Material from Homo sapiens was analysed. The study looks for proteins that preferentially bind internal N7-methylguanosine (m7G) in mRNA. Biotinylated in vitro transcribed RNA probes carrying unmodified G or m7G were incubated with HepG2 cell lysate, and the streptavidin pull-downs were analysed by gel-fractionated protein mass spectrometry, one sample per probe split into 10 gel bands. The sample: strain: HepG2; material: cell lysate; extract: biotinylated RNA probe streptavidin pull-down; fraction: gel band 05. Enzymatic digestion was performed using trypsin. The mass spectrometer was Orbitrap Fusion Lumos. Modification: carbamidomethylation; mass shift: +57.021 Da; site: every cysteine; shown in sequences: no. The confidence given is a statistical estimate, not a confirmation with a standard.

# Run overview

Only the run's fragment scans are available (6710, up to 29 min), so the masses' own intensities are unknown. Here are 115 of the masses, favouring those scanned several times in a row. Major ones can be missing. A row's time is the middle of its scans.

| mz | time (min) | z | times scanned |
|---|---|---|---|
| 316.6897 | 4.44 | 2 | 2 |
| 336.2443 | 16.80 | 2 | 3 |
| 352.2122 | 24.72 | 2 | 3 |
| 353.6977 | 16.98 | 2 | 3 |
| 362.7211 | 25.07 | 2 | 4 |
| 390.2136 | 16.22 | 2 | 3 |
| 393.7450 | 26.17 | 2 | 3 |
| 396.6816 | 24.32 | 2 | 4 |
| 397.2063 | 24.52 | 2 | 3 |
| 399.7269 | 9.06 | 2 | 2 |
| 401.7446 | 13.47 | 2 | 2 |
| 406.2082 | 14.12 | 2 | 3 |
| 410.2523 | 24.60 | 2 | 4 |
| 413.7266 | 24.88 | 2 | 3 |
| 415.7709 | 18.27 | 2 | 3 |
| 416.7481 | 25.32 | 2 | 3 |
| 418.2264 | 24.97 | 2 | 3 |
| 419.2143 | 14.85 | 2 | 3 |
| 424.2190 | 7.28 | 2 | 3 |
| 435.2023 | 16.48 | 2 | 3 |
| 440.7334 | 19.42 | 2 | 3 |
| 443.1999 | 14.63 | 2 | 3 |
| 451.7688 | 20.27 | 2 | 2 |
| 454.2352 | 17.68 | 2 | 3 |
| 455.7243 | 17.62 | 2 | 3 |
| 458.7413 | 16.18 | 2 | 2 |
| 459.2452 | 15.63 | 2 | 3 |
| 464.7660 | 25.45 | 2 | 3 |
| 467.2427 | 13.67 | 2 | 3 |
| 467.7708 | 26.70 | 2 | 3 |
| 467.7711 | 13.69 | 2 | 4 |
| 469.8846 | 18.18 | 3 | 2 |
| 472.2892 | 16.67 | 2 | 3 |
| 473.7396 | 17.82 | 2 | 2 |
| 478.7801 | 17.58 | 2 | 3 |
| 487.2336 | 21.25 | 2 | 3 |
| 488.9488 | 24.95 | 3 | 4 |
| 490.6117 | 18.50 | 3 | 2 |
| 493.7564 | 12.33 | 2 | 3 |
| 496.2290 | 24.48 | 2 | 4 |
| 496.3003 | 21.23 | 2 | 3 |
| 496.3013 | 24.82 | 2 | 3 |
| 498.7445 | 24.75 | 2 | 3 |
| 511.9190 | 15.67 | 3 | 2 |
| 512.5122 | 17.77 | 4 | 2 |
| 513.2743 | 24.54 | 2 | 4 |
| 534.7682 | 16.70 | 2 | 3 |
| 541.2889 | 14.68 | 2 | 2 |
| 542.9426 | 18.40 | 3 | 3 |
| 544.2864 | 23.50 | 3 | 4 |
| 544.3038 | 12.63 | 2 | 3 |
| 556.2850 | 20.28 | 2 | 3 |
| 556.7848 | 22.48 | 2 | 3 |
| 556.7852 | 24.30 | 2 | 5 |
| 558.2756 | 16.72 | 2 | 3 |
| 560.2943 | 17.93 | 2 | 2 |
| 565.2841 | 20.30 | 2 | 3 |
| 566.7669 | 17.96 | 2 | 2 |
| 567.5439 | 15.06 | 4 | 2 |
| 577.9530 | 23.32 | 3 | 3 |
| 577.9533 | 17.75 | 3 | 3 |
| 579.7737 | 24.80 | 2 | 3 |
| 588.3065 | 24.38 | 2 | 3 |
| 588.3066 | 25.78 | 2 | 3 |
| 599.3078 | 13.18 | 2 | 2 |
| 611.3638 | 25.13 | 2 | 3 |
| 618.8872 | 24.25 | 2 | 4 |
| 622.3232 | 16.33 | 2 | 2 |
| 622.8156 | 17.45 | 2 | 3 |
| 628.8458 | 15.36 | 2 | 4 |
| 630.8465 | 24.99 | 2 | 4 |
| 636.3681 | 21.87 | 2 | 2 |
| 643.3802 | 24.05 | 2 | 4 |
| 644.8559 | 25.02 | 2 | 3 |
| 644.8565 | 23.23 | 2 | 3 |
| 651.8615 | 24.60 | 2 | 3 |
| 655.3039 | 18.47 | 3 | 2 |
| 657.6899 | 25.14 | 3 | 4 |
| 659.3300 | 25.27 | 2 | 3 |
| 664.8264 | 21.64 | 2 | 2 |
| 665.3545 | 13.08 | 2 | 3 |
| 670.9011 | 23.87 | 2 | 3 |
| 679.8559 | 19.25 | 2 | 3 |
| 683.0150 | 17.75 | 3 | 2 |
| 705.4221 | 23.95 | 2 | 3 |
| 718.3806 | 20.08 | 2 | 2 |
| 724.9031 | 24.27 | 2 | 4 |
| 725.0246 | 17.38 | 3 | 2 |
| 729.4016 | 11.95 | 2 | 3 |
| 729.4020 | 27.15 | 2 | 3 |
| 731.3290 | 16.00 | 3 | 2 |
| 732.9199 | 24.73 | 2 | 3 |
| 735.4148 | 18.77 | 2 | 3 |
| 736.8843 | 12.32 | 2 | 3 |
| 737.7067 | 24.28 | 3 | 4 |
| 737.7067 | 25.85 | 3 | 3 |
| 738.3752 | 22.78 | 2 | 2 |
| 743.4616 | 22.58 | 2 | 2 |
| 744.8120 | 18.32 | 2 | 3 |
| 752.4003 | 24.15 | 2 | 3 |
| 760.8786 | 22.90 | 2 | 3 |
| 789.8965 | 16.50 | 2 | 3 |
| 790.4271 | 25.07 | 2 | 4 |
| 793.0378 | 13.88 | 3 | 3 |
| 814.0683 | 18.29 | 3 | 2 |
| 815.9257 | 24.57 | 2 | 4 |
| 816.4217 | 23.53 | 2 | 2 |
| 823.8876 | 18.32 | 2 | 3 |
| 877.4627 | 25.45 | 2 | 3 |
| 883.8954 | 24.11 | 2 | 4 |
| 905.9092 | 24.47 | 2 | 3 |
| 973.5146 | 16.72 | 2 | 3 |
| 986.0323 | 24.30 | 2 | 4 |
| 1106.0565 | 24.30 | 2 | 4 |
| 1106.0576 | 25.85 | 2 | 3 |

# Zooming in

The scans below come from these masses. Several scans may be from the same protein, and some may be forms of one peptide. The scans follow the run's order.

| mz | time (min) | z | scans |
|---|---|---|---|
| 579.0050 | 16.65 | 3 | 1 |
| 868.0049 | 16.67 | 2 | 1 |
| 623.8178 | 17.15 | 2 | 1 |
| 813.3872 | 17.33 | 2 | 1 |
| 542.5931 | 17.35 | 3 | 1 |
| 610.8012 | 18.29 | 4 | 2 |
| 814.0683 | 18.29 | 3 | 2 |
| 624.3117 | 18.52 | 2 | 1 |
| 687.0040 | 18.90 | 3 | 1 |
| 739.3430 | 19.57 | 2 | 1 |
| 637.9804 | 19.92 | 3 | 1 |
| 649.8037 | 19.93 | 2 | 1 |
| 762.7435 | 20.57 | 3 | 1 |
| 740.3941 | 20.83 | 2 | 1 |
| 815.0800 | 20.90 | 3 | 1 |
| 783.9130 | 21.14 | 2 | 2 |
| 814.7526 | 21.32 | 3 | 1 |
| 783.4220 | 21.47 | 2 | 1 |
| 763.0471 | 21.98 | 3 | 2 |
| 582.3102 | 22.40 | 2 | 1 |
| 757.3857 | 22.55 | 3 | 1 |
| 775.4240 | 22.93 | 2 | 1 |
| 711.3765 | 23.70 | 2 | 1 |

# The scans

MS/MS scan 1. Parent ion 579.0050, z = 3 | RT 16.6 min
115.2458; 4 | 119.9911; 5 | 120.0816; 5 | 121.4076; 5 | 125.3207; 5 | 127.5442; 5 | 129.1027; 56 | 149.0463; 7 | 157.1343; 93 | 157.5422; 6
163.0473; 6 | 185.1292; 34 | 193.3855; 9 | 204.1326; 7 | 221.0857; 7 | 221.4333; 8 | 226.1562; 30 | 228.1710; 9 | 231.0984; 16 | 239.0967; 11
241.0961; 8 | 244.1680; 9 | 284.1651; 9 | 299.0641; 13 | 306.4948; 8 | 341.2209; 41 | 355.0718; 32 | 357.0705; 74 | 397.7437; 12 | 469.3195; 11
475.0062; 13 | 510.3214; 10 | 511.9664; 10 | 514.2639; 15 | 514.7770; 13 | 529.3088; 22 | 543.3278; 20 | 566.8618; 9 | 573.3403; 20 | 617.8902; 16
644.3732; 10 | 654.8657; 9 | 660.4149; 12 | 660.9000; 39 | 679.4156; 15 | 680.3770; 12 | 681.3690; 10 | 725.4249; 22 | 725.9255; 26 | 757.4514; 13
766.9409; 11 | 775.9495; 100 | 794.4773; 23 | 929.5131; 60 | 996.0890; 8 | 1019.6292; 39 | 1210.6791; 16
Sequences that fit:
#1 ALTESTLPKPVQ(deam)KPPK (95%)
Explained peaks:
y2	244.17
y3	341.22
y4	469.32
y7	794.48
y7++	397.74
y9	1019.63
y9++	510.32
y10++	566.86
y12++	660.90
y13++	725.42
y14++	775.95
b2	185.13
y1-H2O	129.10
y2-H2O	226.16
y14-H2O++	766.94
a2	157.13
prec-NH3+++	573.34
internal-TE	231.10
internal-PKPVQ(deam)K	679.42
y13++ M+1	725.93

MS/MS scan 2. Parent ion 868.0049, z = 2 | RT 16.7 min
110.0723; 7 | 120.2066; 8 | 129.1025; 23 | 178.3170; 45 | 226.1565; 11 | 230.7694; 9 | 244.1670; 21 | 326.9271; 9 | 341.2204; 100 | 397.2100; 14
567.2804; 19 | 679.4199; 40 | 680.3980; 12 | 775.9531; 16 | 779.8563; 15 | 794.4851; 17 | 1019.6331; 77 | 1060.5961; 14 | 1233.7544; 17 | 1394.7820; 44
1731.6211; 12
The same neutral mass as scan 1, at another charge and at about the same time. The peaks in common include scan 1's y2, y3, y7, y9 and y14++.
Sequences that fit:
#1 ALTESTLPKPVQ(deam)KPPK (80%)
#2 something unlisted (20%)
Explained peaks:
y2	244.17
y3	341.22
y7	794.49
y9	1019.63
y11	1233.75
y14++	775.95
b13	1394.78
y1-H2O	129.10
y2-H2O	226.16
y6-NH3	680.40
b4-H2O	397.21
internal-PKPVQ(deam)K	679.42

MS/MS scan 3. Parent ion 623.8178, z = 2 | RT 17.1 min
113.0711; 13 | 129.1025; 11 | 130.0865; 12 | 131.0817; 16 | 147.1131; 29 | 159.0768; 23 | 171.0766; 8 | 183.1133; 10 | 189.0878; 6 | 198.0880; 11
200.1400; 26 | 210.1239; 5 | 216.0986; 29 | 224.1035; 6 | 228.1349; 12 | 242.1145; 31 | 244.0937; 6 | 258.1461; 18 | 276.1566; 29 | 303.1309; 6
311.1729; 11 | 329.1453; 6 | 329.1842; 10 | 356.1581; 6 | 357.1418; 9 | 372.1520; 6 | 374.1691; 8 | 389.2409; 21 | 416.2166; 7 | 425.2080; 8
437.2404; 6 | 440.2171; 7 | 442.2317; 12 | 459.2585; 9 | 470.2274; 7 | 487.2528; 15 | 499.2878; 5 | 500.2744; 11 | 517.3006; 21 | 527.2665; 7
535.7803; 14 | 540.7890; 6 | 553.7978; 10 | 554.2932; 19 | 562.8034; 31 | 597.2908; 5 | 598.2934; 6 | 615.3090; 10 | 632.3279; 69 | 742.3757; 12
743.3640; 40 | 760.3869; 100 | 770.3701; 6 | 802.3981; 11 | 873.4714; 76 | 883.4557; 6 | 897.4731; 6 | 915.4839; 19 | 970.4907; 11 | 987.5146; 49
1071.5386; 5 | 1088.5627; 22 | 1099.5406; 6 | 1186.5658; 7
Sequences that fit:
#1 ASTNLQDQLEK (99%)
Explained peaks:
y1	147.11
y2	276.16
y3	389.24
y4	517.30
y5	632.33
y6	760.39
y7	873.47
y7++	437.24
y8	987.51
y9	1088.56
b2	159.08
b4	374.17
b5	487.25
b6	615.31
y1-H2O	129.10
y1-NH3	130.09
y2-H2O	258.15
y4-H2O	499.29
y4-NH3	500.27
y6-H2O	742.38
y6-NH3	743.36
y8-NH3	970.49
y9-NH3	1071.54
y9-H2O++	535.78
b3-H2O	242.11
b4-H2O	356.16
b4-NH3	357.14
b5-NH3	470.23
a2	131.08
a5	459.26
internal-ST-H2O	171.08
internal-ST	189.09
internal-TN-H2O	198.09
internal-NL-CO	200.14
internal-TN	216.10
internal-NL	228.13
internal-QD	244.09
internal-STN	303.13
internal-TNL-H2O	311.17
internal-TNL	329.18
internal-QDQ	372.15
internal-STNL	416.22

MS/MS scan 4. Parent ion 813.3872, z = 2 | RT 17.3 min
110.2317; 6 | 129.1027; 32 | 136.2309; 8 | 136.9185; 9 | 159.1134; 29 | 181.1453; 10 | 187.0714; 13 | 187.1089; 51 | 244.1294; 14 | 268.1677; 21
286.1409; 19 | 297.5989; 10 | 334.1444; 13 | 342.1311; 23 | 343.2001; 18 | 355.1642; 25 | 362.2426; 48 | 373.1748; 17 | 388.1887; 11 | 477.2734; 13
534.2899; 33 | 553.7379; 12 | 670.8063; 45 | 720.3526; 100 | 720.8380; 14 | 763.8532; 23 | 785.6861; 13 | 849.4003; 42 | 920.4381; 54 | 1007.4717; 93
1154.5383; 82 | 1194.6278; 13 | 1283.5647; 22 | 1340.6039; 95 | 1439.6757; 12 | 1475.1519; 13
Sequences that fit:
#1 VSVGEFSAEGEGN(deam)SKK (99%)
Explained peaks:
y3	362.24
y4	477.27
y5	534.29
y7	720.35
y8	849.40
y9	920.44
y10	1007.47
y11	1154.54
y13	1340.60
y13++	670.81
y14	1439.68
y15++	763.85
b2	187.11
b4	343.20
y1-H2O	129.10
b3-H2O	268.17
a2	159.11
internal-GE	187.07
internal-SVG	244.13
internal-VGE	286.14
internal-GEF	334.14
internal-SVGE	373.17

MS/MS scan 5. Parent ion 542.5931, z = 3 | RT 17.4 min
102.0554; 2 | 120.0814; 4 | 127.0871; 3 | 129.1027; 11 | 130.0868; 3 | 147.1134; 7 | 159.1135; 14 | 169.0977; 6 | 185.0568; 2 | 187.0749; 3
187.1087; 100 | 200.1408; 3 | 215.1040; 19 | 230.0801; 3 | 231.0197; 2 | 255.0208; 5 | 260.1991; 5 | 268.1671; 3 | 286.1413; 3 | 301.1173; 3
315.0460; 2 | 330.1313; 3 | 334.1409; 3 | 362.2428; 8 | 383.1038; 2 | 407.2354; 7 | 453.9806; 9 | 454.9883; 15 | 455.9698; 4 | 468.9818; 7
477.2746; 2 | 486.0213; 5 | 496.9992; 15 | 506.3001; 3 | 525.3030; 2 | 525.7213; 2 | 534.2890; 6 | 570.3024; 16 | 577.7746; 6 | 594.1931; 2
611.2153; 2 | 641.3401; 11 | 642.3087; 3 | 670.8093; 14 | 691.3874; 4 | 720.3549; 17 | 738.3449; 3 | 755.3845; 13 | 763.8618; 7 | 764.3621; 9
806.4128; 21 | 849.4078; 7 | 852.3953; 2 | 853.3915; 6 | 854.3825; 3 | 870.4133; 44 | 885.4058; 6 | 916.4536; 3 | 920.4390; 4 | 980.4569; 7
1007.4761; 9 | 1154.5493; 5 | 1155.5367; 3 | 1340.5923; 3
Same neutral mass as scan 4, at another charge and at about the same time. The peaks in common include scan 4's y7, y8, y9, y10, y11, y13, y13++ and y15++.
Sequences that fit:
#1 VSVGEFSAEGEGN(deam)SKK (99%)
Explained peaks:
y1	147.11
y3	362.24
y4	477.27
y5	534.29
y7	720.35
y8	849.41
y9	920.44
y10	1007.48
y11	1154.55
y11++	577.77
y12++	642.31
y13	1340.59
y13++	670.81
y15++	763.86
b2	187.11
y1-H2O	129.10
y1-NH3	130.09
b2-H2O	169.10
b3-H2O	268.17
a2	159.11
internal-GE	187.07
internal-VGE	286.14
internal-GEF	334.14
imm(E)	102.06
imm(F)	120.08
y15++ M+1	764.36

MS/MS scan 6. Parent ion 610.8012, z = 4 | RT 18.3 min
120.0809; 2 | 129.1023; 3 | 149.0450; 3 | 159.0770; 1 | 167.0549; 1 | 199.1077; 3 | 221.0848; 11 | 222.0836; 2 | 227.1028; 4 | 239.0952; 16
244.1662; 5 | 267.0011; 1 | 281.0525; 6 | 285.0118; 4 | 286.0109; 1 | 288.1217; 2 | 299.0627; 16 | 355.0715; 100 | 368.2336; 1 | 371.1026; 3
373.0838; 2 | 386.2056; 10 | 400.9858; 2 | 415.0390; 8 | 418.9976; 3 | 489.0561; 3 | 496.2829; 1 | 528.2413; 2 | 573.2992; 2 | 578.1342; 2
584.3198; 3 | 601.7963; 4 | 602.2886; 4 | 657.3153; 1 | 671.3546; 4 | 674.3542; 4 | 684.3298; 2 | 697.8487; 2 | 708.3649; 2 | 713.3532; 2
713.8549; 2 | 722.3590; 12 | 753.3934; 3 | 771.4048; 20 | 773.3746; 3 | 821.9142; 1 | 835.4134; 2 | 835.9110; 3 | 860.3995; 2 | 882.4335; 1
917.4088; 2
Sequences that fit:
#1 TGENKGWSGPKPGFPEPTNNTPK (90%)
Explained peaks:
y2	244.17
y5	573.30
y6	674.35
y7	771.40
y7++	386.21
b2	159.08
b3	288.12
b7	773.37
b8	860.40
b9	917.41
b14++	722.36
b16++	835.41
y1-H2O	129.10
y6-NH3	657.32
y7-H2O	753.39
y8-H2O	882.43
b14-H2O++	713.35
b14-NH3++	713.85
internal-PTNNT	528.24
imm(F)	120.08
b16++ M+1	835.91

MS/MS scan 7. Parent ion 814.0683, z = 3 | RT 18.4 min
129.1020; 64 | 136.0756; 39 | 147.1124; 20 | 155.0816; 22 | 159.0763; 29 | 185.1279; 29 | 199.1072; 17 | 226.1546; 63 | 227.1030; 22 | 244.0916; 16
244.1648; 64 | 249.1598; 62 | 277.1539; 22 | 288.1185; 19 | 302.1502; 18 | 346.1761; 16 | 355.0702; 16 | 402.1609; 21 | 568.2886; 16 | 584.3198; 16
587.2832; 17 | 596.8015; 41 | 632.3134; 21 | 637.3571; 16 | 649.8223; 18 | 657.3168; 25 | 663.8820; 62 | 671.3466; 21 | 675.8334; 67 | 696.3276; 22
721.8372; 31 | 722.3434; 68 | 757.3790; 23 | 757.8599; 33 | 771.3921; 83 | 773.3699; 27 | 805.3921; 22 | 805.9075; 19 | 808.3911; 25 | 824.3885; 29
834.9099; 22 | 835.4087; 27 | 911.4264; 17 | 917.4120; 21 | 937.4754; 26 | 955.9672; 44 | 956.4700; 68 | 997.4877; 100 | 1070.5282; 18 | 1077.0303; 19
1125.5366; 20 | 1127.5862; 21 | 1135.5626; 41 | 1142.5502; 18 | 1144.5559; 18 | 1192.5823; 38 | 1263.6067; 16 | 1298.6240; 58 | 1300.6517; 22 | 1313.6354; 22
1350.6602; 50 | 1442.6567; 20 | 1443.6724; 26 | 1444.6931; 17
Same neutral mass as scan 6, at another charge and at about the same time. Recurring here: that scan's b2, b3, b7, b9, b14++, b16++, y2 and y7.
Sequences that fit:
#1 TGENKGWSGPKPGFPEPTNNTPK (99%)
Explained peaks:
y1	147.11
y2	244.16
y7	771.39
y9	997.49
y10	1144.56
y12	1298.62
y12++	649.82
y18++	955.97
y20++	1077.03
b2	159.08
b3	288.12
b4	402.16
b6	587.28
b7	773.37
b9	917.41
b11	1142.55
b14++	722.34
b16++	835.41
y1-H2O	129.10
y2-H2O	226.15
y6-NH3	657.32
b11-NH3	1125.54
prec-NH3+++	808.39
internal-PGF	302.15
y18++ M+1	956.47
Probable second peptide in the scan: YLSAGPTLQYDKDR, charge 2, m/z 813.91; its peaks: b2 277.15, y5 696.33, y6 824.39, y7 937.48, y12 1350.66

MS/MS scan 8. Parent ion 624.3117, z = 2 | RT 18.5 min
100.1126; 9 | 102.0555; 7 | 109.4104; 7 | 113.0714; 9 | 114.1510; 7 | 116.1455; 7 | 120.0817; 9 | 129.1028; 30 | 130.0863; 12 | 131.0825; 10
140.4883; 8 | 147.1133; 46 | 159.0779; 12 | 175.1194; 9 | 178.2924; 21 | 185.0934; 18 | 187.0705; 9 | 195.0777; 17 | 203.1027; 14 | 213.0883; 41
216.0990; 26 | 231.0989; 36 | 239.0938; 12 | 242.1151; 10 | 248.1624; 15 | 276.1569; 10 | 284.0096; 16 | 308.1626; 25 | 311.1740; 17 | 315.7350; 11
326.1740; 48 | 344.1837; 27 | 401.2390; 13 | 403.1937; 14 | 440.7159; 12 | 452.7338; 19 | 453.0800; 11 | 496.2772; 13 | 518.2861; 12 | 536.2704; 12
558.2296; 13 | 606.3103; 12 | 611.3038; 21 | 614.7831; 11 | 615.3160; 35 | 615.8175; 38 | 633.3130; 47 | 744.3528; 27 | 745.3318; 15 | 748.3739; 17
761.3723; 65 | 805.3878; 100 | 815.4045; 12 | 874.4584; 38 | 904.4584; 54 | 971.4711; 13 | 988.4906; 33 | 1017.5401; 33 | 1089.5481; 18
Compared with scan 3, this peptide measures about 0.99 Da heavier. The peaks in common include that scan's b2, b6, y1 and y2. Shifted by that mass: scan 3's y4 to 518.29, y5 to 633.31, y6 to 761.37, y7 to 874.46, y8 to 988.49.
Sequences that fit:
#1 ASTNLQDQ(deam)LEK (95%)
Explained peaks:
y1	147.11
y2	276.16
y4	518.29
y5	633.31
y6	761.37
y7	874.46
y8	988.49
y9	1089.55
b2	159.08
b6	615.32
y1-H2O	129.10
y1-NH3	130.09
y6-NH3	744.35
y8-NH3	971.47
y9-H2O++	536.27
b3-H2O	242.12
a2	131.08
imm(E)	102.06

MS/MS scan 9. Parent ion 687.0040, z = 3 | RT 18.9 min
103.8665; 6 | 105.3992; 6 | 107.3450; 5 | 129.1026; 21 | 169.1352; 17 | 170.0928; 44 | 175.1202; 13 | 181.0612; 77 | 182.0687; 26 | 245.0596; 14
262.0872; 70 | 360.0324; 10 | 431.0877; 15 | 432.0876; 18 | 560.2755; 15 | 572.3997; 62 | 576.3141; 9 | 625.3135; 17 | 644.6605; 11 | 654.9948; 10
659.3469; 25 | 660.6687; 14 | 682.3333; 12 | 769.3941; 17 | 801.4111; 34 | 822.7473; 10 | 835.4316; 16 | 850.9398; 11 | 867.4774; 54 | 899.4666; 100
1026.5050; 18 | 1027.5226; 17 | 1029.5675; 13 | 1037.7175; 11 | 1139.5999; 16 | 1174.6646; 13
Sequences that fit:
#1 NM(ox)PVSFEVIKESGPPHM(ox)K (90%)
Explained peaks:
y5	625.31
y6	682.33
y9	1026.51
y10	1139.60
y14++	801.41
y15++	850.94
y16++	899.47
b2	262.09
y1-H2O	129.10
y11-CH4SO	1174.66
b2-NH3	245.06
internal-PVSFE	560.28

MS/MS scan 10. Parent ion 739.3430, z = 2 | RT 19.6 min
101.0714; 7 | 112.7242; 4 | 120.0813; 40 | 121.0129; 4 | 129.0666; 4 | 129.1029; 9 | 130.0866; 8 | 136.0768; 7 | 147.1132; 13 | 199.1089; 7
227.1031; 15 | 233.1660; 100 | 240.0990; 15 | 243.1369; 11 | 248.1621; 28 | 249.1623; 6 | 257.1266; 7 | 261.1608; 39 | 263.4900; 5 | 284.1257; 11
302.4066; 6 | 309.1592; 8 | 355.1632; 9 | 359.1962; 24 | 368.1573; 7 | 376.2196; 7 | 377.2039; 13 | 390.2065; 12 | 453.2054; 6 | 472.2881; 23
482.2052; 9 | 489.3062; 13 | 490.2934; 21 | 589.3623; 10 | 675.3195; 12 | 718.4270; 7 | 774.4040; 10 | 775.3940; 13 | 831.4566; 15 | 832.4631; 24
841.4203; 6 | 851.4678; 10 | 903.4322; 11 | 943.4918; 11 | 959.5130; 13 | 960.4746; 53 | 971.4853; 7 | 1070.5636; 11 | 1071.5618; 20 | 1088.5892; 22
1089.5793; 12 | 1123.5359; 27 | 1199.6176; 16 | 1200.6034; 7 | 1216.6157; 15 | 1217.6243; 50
Sequences that fit:
#1 AGPEYGQGMN(deam)PISR (40%)
#2 AGPEYGQ(deam)GMNPISR (35%)
#3 something unlisted (25%)
The peaks do not settle the modification site.
Explained peaks for the leading candidate:
y4	472.29
y7	775.39
y8	903.43
y9	960.47
y10	1123.54
y12++	675.32
b2	129.07
b4	355.16
a2	101.07
imm(Y)	136.08

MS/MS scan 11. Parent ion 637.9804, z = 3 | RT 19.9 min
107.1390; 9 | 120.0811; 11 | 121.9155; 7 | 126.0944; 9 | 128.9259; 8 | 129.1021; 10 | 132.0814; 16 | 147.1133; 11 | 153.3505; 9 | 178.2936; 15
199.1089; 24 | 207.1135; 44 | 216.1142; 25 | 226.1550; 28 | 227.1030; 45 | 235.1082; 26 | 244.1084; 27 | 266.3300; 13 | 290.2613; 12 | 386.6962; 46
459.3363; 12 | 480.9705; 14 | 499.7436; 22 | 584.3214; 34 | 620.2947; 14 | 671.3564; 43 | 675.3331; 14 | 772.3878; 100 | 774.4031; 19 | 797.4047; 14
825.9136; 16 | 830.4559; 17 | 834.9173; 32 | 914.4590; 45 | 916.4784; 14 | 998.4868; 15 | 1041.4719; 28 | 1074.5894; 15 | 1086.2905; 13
Sequences that fit:
#1 GWSGPKPGFPEPTNN(deam)TPK (45%)
#2 GWSGPKPGFPEPTN(deam)NTPK (40%)
#3 something unlisted (15%)
The peaks do not settle the modification site.
Explained peaks for the leading candidate:
y1	147.11
y6	675.33
y7	772.39
y7++	386.70
y9	998.49
y9++	499.74
y16++	834.92
b2	244.11
b9	914.46
y1-H2O	129.10
y2-H2O	226.16
y16-H2O++	825.91
a2	216.11
internal-PT	199.11
internal-PE	227.10
imm(F)	120.08

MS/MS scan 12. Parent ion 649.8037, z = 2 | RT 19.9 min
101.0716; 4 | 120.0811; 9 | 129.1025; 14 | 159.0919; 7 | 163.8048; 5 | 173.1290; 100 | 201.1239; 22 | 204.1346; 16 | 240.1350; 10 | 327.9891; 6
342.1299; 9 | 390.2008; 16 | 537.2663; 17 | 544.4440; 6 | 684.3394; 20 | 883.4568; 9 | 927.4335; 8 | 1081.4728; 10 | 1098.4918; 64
Sequences that fit:
#1 TVGNNEFFGEGK (99%)
Explained peaks:
y2	204.13
y4	390.20
y5	537.27
y6	684.34
y8	927.43
y10	1098.49
b2	201.12
y1-H2O	129.10
y10-NH3	1081.47
b3-H2O	240.14
a2	173.13
imm(F)	120.08

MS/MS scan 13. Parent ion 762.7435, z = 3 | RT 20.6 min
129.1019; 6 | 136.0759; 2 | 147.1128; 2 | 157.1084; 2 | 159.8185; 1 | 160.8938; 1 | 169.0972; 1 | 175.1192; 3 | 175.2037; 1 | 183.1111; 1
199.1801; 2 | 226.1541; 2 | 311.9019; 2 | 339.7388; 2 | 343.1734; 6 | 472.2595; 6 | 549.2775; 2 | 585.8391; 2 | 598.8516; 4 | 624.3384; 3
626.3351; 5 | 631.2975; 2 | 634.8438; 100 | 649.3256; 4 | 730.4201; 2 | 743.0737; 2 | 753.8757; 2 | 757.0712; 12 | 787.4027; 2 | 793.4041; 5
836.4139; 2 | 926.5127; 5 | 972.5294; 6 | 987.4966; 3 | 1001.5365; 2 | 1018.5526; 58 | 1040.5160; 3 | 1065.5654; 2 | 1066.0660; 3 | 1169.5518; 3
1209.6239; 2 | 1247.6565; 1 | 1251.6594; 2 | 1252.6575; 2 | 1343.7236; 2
Sequences that fit:
#1 RGEPAIYRPLDPKPFPNYR (99%)
Explained peaks:
y1	175.12
y4	549.28
y6	793.40
y8	1018.55
y11	1343.72
y16++	972.53
y18++	1065.57
b3	343.17
b6	624.34
b7	787.40
b8++	472.26
b11++	634.84
y1-H2O	157.11
y8-NH3	1001.54
b11-NH3	1251.66
b11-NH3++	626.34
prec-NH3+++	757.07
internal-PA	169.10
internal-PK	226.15
imm(Y)	136.08
y18++ M+1	1066.07
b11-NH3 M+1	1252.66

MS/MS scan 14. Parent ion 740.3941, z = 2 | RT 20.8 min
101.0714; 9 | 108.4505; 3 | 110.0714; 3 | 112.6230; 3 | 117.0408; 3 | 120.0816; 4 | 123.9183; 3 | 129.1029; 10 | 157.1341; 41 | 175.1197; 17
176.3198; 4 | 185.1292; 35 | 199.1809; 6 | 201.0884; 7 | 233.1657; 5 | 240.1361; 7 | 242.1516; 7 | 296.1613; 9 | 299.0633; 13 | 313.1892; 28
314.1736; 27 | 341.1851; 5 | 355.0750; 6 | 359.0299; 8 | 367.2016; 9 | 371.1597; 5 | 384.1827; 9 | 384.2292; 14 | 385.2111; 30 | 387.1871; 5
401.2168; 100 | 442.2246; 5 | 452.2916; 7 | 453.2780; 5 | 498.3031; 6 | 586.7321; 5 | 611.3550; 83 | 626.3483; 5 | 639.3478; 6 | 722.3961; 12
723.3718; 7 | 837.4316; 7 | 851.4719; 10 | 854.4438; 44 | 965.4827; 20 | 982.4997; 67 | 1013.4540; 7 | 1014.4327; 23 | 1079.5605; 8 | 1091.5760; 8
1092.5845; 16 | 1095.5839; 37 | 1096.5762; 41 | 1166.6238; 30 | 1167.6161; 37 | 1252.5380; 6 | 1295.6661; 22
Sequences that fit:
#1 ALQ(deam)ALQNEPIPER (98%)
Explained peaks:
y1	175.12
y3	401.22
y5	611.36
y7	854.44
y8	982.50
y9	1095.58
y10	1166.62
y11	1295.67
b2	185.13
b3	314.17
b4	385.21
b6	626.35
y8-NH3	965.48
b3-H2O	296.16
b4-H2O	367.20
b7-NH3	723.37
a2	157.13
internal-Q(deam)A	201.09
internal-LQ	242.15
internal-ALQ	313.19
imm(Q)	101.07

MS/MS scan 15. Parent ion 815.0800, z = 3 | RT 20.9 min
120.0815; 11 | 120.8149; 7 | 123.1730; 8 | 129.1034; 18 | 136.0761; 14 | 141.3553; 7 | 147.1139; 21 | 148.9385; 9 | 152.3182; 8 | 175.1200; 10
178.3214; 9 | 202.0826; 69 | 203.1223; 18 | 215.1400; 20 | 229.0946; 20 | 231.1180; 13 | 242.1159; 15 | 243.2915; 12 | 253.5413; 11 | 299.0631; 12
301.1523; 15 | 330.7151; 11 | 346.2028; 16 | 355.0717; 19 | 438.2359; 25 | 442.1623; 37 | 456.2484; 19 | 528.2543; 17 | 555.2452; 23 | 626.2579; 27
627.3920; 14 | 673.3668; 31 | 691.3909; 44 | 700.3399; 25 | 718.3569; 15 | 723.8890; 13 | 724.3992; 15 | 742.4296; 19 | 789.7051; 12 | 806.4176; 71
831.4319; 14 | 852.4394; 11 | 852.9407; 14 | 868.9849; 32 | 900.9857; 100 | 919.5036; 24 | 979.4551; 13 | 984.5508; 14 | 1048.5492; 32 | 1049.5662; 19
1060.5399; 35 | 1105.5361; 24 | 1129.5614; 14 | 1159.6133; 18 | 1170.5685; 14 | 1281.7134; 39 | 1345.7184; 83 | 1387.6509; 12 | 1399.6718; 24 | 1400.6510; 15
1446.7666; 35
Sequences that fit:
#1 SNVNNNPGSITPTVELN(deam)GLAM(ox)KR (99%)
Explained peaks:
y1	175.12
y6	691.39
y6++	346.20
y7	806.42
y8	919.50
y9	1048.55
y12	1345.72
y12++	673.37
y13	1446.77
y13++	723.89
y17++	900.99
b2	202.08
b3	301.15
y6-CH4SO	627.39
y9-CH4SO	984.55
y12-CH4SO	1281.71
y17-CH4SO++	868.98
b6-NH3	626.26
b10-H2O	979.46
internal-IT	215.14
internal-NN	229.09
internal-PGS	242.12
internal-PGSIT	456.25

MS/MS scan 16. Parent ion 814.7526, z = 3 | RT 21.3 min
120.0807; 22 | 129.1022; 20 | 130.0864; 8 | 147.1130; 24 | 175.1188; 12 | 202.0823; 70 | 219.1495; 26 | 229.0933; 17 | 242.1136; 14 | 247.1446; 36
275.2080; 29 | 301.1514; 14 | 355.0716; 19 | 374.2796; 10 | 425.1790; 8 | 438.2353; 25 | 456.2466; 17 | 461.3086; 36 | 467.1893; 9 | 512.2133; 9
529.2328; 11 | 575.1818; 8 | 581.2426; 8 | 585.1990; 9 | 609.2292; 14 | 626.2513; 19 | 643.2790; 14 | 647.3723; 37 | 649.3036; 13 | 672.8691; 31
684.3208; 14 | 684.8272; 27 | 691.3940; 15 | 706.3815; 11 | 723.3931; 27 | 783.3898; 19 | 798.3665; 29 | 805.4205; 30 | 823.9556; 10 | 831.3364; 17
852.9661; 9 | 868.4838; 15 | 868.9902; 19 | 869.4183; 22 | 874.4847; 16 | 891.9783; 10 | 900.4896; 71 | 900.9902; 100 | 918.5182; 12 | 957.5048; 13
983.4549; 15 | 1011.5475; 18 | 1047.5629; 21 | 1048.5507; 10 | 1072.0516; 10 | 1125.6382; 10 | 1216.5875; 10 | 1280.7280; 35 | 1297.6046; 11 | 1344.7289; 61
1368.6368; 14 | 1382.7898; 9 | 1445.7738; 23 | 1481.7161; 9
Relative to scan 15, the neutral mass is about 0.98 Da lighter. Shared peaks include that scan's b2, b3, y1 and y6. Moved by the same mass, divided by the ion's charge: that scan's y8 to 918.52, y9 to 1047.56, y12 to 1344.73, y12++ to 672.87, y13 to 1445.77.
Sequences that fit:
#1 SNVNNNPGSITPTVELNGLAM(ox)KR (99%)
Explained peaks:
y1	175.12
y6	691.39
y8	918.52
y9	1047.56
y12	1344.73
y12++	672.87
y13	1445.77
y13++	723.39
y17++	900.49
y18++	957.50
b2	202.08
b3	301.15
b5	529.23
b6	643.28
y12-CH4SO	1280.73
y17-CH4SO++	868.48
y17-NH3++	891.98
b5-NH3	512.21
b6-NH3	626.25
internal-PGS	242.11
internal-VELN	456.25
y17-CH4SO++ M+1	868.99
y17++ M+1	900.99

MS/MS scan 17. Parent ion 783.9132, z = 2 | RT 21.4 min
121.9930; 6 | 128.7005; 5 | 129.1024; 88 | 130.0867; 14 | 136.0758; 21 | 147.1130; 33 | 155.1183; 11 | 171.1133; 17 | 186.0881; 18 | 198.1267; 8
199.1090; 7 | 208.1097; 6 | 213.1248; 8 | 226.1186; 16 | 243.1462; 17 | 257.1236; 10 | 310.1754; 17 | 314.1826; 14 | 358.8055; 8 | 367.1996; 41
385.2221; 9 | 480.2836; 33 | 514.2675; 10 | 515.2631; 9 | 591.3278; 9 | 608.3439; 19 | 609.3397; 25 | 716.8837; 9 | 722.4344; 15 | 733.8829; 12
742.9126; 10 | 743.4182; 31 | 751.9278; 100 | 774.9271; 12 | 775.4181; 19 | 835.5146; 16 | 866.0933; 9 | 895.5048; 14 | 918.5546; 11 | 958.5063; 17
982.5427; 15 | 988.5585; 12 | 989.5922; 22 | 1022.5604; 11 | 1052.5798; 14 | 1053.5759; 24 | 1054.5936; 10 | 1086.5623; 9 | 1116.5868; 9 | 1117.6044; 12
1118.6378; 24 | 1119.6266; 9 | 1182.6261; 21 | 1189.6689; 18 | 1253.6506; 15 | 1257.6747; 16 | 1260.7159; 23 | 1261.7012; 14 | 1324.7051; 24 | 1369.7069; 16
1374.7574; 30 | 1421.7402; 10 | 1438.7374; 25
Sequences that fit:
#1 KNAAEAM(ox)LLQ(deam)LGYK (90%)
Explained peaks:
y1	147.11
y2	310.18
y3	367.20
y4	480.28
y5	609.34
y8	982.54
y9	1053.58
y10	1182.63
y11	1253.65
y12	1324.71
y13	1438.74
b2	243.15
b3	314.18
b4	385.22
b5	514.27
b9	958.51
b12	1257.67
y1-H2O	129.10
y1-NH3	130.09
b2-NH3	226.12
prec-H2O++	774.93
prec-NH3++	775.42
internal-NAA	257.12
imm(Y)	136.08

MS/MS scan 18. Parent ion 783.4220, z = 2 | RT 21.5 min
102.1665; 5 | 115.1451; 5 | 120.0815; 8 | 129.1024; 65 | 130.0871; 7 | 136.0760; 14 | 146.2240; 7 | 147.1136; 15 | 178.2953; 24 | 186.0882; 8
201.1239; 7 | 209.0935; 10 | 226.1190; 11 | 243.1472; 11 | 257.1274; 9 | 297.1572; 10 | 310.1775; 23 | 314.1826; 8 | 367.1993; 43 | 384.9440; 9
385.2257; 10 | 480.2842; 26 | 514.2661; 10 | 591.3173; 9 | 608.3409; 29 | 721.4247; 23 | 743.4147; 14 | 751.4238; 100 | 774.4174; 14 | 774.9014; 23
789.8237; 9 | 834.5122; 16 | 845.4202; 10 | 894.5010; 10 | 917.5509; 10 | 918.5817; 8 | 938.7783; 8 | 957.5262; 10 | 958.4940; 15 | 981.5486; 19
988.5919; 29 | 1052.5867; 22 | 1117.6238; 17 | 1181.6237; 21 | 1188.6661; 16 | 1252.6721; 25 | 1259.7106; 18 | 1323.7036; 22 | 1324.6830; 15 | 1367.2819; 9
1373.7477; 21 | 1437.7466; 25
Against scan 17, the neutral mass is about 0.98 Da lighter. The peaks in common include that scan's b2, b3, b4, b5, y1, y2, y3 and y4. Moved by the same mass: scan 17's y8 to 981.55, y9 to 1052.59, y10 to 1181.62, y11 to 1252.67, y12 to 1323.70.
Sequences that fit:
#1 KNAAEAM(ox)LLQLGYK (99%)
Explained peaks:
y1	147.11
y2	310.18
y3	367.20
y4	480.28
y5	608.34
y6	721.42
y7	834.51
y8	981.55
y9	1052.59
y10	1181.62
y10++	591.32
y11	1252.67
y12	1323.70
y13	1437.75
b2	243.15
b3	314.18
b4	385.23
b5	514.27
b8	845.42
y1-H2O	129.10
y1-NH3	130.09
y8-CH4SO	917.55
y9-CH4SO	988.59
y10-CH4SO	1117.62
y11-CH4SO	1188.67
y12-CH4SO	1259.71
y13-CH4SO	1373.75
b2-NH3	226.12
b3-NH3	297.16
prec-CH4SO++	751.42
prec-H2O++	774.42
prec-NH3++	774.90
internal-NA	186.09
internal-NAA	257.13
imm(Y)	136.08

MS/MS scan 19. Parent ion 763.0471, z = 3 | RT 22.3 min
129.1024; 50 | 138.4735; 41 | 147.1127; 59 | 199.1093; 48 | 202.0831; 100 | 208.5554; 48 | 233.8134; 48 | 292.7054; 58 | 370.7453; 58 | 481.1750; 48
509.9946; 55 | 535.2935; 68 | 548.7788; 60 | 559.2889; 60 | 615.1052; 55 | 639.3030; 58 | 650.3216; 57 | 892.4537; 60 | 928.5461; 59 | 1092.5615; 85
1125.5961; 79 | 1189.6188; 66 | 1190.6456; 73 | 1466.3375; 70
Compared with scan 15, the neutral mass is about 156.10 Da lighter. Shared peaks include scan 15's b2. Moved by the same mass: that scan's y6 to 535.29 (y5 here), y7 to 650.32 (y6 here), y9 to 892.45 (y8 here), y12 to 1189.62 (y11 here).
Sequences that fit:
#1 SNVNNNPGSITPTVELN(deam)GLAM(ox)K (90%)
Explained peaks:
y1	147.11
y5	535.29
y6	650.32
y8	892.45
y10	1092.56
y11	1189.62
b2	202.08
y1-H2O	129.10

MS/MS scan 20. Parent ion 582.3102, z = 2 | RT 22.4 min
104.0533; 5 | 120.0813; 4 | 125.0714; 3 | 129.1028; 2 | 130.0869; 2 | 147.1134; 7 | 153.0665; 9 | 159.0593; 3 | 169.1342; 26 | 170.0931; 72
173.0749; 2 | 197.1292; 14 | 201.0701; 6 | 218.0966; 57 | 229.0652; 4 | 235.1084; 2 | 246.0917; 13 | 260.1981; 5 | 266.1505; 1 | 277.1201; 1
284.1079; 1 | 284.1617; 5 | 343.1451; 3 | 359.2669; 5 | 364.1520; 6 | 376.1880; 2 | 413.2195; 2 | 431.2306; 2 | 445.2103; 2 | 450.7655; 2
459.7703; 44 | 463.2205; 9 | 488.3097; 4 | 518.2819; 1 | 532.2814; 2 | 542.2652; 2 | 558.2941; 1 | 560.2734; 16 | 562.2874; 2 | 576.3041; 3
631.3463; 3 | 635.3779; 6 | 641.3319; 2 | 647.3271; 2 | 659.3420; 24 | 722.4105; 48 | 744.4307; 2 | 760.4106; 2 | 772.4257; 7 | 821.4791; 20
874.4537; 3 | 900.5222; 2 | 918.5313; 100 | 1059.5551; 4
Sequences that fit:
#1 NMPVSFEVIK (99%)
Explained peaks:
y1	147.11
y2	260.20
y3	359.27
y4	488.31
y5	635.38
y6	722.41
y7	821.48
y8	918.53
y8++	459.77
b2	246.09
b3	343.15
y1-H2O	129.10
y1-NH3	130.09
y8-H2O	900.52
y8-H2O++	450.77
b2-NH3	229.07
a2	218.10
internal-PV-CO	169.13
internal-PV	197.13
internal-SF	235.11
internal-PVS-H2O	266.15
internal-FE	277.12
internal-PVS	284.16
internal-SFE	364.15
internal-FEV	376.19
internal-PVSF	431.23
internal-VSFE	463.22
internal-PVSFE	560.27
internal-PVSFEV	659.34
imm(M)	104.05
imm(F)	120.08
Probable second peptide in the scan: SGFNLEELEK, charge 2, m/z 583.29; its peaks: y4 518.28, y5 647.33, y6 760.41, y7 874.45

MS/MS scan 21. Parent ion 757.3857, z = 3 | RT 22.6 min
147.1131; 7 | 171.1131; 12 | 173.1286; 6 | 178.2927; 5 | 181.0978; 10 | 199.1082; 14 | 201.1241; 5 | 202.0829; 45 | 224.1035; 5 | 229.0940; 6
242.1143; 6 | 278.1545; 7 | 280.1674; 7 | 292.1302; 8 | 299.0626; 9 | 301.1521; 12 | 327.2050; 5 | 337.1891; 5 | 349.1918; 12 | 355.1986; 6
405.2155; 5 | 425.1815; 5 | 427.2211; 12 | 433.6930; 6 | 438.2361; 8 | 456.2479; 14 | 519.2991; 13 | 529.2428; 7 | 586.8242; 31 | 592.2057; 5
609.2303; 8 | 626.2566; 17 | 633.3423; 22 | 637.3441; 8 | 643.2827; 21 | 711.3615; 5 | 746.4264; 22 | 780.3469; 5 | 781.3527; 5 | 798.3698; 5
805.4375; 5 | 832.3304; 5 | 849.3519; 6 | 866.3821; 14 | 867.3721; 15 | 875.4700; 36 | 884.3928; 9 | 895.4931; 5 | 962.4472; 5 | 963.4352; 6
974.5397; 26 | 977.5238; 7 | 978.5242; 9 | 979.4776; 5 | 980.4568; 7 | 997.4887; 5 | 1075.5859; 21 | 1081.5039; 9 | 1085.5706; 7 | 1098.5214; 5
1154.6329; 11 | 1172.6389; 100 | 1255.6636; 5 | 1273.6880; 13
Against scan 19, this peptide measures about 16.98 Da lighter. Shared peaks include that scan's b2 and y1. Moved by the same mass: that scan's y6 to 633.34, y8 to 875.47, y10 to 1075.59, y11 to 1172.64.
Sequences that fit:
#1 SNVNNNPGSITPTVELNGLAMK (99%)
Explained peaks:
y1	147.11
y2	278.15
y3	349.19
y5	519.30
y6	633.34
y7	746.43
y8	875.47
y8++	438.24
y9	974.54
y10	1075.59
y11	1172.64
y11++	586.82
y12	1273.69
y12++	637.34
b2	202.08
b3	301.15
b5	529.24
b6	643.28
b9	884.39
b11	1098.52
y11-H2O	1154.63
y16-H2O++	805.44
b6-NH3	626.26
b9-H2O	866.38
b10-NH3	980.46
b11-NH3	1081.50
internal-GL	171.11
internal-SI-CO	173.13
internal-TP-H2O	181.10
internal-TP	199.11
internal-SI	201.12
internal-PGS-H2O	224.10
internal-NN	229.09
internal-PGS	242.11
internal-PGSI	355.20
internal-PTVE	427.22
internal-VELN	456.25

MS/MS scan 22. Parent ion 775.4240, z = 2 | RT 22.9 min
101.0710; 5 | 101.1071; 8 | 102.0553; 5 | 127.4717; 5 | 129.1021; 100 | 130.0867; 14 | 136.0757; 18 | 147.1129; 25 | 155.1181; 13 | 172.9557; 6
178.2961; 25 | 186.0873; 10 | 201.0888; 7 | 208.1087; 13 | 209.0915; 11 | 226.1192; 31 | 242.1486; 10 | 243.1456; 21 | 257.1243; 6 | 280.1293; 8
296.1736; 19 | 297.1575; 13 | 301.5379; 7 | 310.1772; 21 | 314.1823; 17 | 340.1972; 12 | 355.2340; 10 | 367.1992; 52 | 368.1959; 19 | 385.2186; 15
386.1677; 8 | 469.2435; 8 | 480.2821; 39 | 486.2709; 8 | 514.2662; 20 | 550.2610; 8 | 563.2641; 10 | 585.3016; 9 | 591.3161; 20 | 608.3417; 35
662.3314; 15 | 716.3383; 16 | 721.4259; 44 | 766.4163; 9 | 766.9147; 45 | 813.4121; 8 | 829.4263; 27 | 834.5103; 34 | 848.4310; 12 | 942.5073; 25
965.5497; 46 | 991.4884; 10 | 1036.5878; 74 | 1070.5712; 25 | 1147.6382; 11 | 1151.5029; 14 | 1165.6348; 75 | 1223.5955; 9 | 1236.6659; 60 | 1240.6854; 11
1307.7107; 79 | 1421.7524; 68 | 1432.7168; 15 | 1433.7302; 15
Relative to scan 18, the neutral mass is about 16.00 Da lighter. Recurring here: that scan's b5, y1, y2, y3, y4, y5, y6 and y7. Shifted by that mass: that scan's b8 to 829.43, y8 to 965.55, y9 to 1036.59, y10 to 1165.63, y11 to 1236.67.
Sequences that fit:
#1 KNAAEAMLLQLGYK (99%)
Explained peaks:
y1	147.11
y2	310.18
y3	367.20
y4	480.28
y5	608.34
y6	721.43
y7	834.51
y8	965.55
y9	1036.59
y10	1165.63
y11	1236.67
y12	1307.71
y13	1421.75
b2	243.15
b3	314.18
b4	385.22
b5	514.27
b6	585.30
b7	716.34
b8	829.43
b9	942.51
b10	1070.57
b12	1240.69
y1-H2O	129.10
y1-NH3	130.09
y5-NH3	591.32
b2-NH3	226.12
b3-H2O	296.17
b3-NH3	297.16
b4-NH3	368.20
a1	101.11
a5	486.27
prec-H2O++	766.42
prec-NH3++	766.91
internal-NA	186.09
internal-AE	201.09
internal-LQ	242.15
internal-NAA	257.12
internal-LLQ	355.23
internal-NAAE	386.17
imm(Q)	101.07
imm(E)	102.06
imm(Y)	136.08

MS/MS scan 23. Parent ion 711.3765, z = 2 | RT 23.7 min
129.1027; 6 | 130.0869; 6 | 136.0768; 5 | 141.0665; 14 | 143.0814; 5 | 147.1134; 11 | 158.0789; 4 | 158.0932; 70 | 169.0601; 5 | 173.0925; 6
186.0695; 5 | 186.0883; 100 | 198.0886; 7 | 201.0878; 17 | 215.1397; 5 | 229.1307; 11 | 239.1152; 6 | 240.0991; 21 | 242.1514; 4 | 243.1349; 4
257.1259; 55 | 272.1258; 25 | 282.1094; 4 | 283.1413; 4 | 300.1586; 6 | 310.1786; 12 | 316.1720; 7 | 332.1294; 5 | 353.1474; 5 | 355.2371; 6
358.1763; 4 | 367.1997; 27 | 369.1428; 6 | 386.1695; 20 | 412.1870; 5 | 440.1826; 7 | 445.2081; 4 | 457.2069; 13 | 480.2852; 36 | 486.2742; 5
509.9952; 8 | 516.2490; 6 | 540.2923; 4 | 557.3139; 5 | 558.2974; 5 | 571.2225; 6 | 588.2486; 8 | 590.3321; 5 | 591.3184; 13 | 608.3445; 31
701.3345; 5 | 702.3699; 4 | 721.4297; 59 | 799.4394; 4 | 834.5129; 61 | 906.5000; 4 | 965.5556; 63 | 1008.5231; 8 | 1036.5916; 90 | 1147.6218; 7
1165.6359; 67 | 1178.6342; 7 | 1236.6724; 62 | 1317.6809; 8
Compared with scan 22, this peptide measures about 128.10 Da lighter. Recurring here: that scan's y4, y5, y6, y7, y8, y9, y10 and y11. Moved by the same mass: that scan's b3 to 186.09 (b2 here), b4 to 257.13 (b3 here), b5 to 386.17 (b4 here), b6 to 457.21 (b5 here), b7 to 588.25 (b6 here).
Sequences that fit:
#1 NAAEAMLLQLGYK (99%)
Explained peaks:
y1	147.11
y2	310.18
y3	367.20
y4	480.29
y5	608.34
y6	721.43
y7	834.51
y8	965.56
y9	1036.59
y10	1165.64
y11	1236.67
b2	186.09
b3	257.13
b4	386.17
b5	457.21
b6	588.25
b7	701.33
y1-H2O	129.10
y1-NH3	130.09
y5-NH3	591.32
y10-H2O	1147.62
b2-NH3	169.06
b3-H2O	239.12
b3-NH3	240.10
b4-NH3	369.14
b5-NH3	440.18
b6-NH3	571.22
a2	158.09
a3	229.13
a4	358.18
prec-H2O++	702.37
internal-AA	143.08
internal-AE-CO	173.09
internal-AE	201.09
internal-LQ	242.15
internal-AAE	272.13
internal-AML	316.17
internal-EAM	332.13
internal-LLQ	355.24
internal-MLLQ	486.27
imm(Y)	136.08

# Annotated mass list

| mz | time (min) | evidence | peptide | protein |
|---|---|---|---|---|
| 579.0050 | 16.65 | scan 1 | ALTESTLPKPVQ(deam)KPPK | STAU2 |
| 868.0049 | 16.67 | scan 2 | ALTESTLPKPVQ(deam)KPPK (uncertain) | STAU2, if the peptide is right |
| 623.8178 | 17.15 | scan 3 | ASTNLQDQLEK | STAU2 |
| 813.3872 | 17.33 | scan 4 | VSVGEFSAEGEGN(deam)SKK | STAU2 |
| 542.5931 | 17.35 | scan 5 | VSVGEFSAEGEGN(deam)SKK | STAU2 |
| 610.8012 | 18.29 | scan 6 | TGENKGWSGPKPGFPEPTNNTPK | STAU2 |
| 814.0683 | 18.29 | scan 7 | TGENKGWSGPKPGFPEPTNNTPK | STAU2 |
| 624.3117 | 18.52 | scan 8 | ASTNLQDQ(deam)LEK | STAU2 |
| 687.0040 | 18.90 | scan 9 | NM(ox)PVSFEVIKESGPPHM(ox)K | STAU2 |
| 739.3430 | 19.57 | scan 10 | AGPEYGQGMN(deam)PISR (only a guess) | STAU2, if the peptide is right |
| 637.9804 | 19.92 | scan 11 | GWSGPKPGFPEPTNN(deam)TPK (site uncertain) | STAU2 |
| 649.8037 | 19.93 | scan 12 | TVGNNEFFGEGK | STAU2 |
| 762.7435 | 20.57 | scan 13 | RGEPAIYRPLDPKPFPNYR | STAU2 |
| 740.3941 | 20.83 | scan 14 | ALQ(deam)ALQNEPIPER | STAU2 |
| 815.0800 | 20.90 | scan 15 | SNVNNNPGSITPTVELN(deam)GLAM(ox)KR | STAU2 |
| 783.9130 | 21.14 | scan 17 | KNAAEAM(ox)LLQ(deam)LGYK | STAU2 |
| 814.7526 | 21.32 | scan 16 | SNVNNNPGSITPTVELNGLAM(ox)KR | STAU2 |
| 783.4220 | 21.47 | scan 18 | KNAAEAM(ox)LLQLGYK | STAU2 |
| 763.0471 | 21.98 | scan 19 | SNVNNNPGSITPTVELN(deam)GLAM(ox)K | STAU2 |
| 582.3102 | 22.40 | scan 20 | NMPVSFEVIK | STAU2 |
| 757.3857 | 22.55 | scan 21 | SNVNNNPGSITPTVELNGLAMK | STAU2 |
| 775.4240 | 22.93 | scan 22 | KNAAEAMLLQLGYK | STAU2 |
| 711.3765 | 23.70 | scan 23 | NAAEAMLLQLGYK | STAU2 |

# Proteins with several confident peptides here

- Scans 1, 3, 4, 5, 6, 7, 8, 9, 11, 12, 13, 14, 15, 16, 17, 18, 19, 20, 21, 22 and 23: 14 peptides of Double-stranded RNA-binding protein Staufen homolog 2 (STAU2, Q9NUL3). These scans cover residues 69-125, 151-162, 175-187, 220-237, 243-258 and 363-410 of its 570 residues. Scans 2 and 10 may belong here too.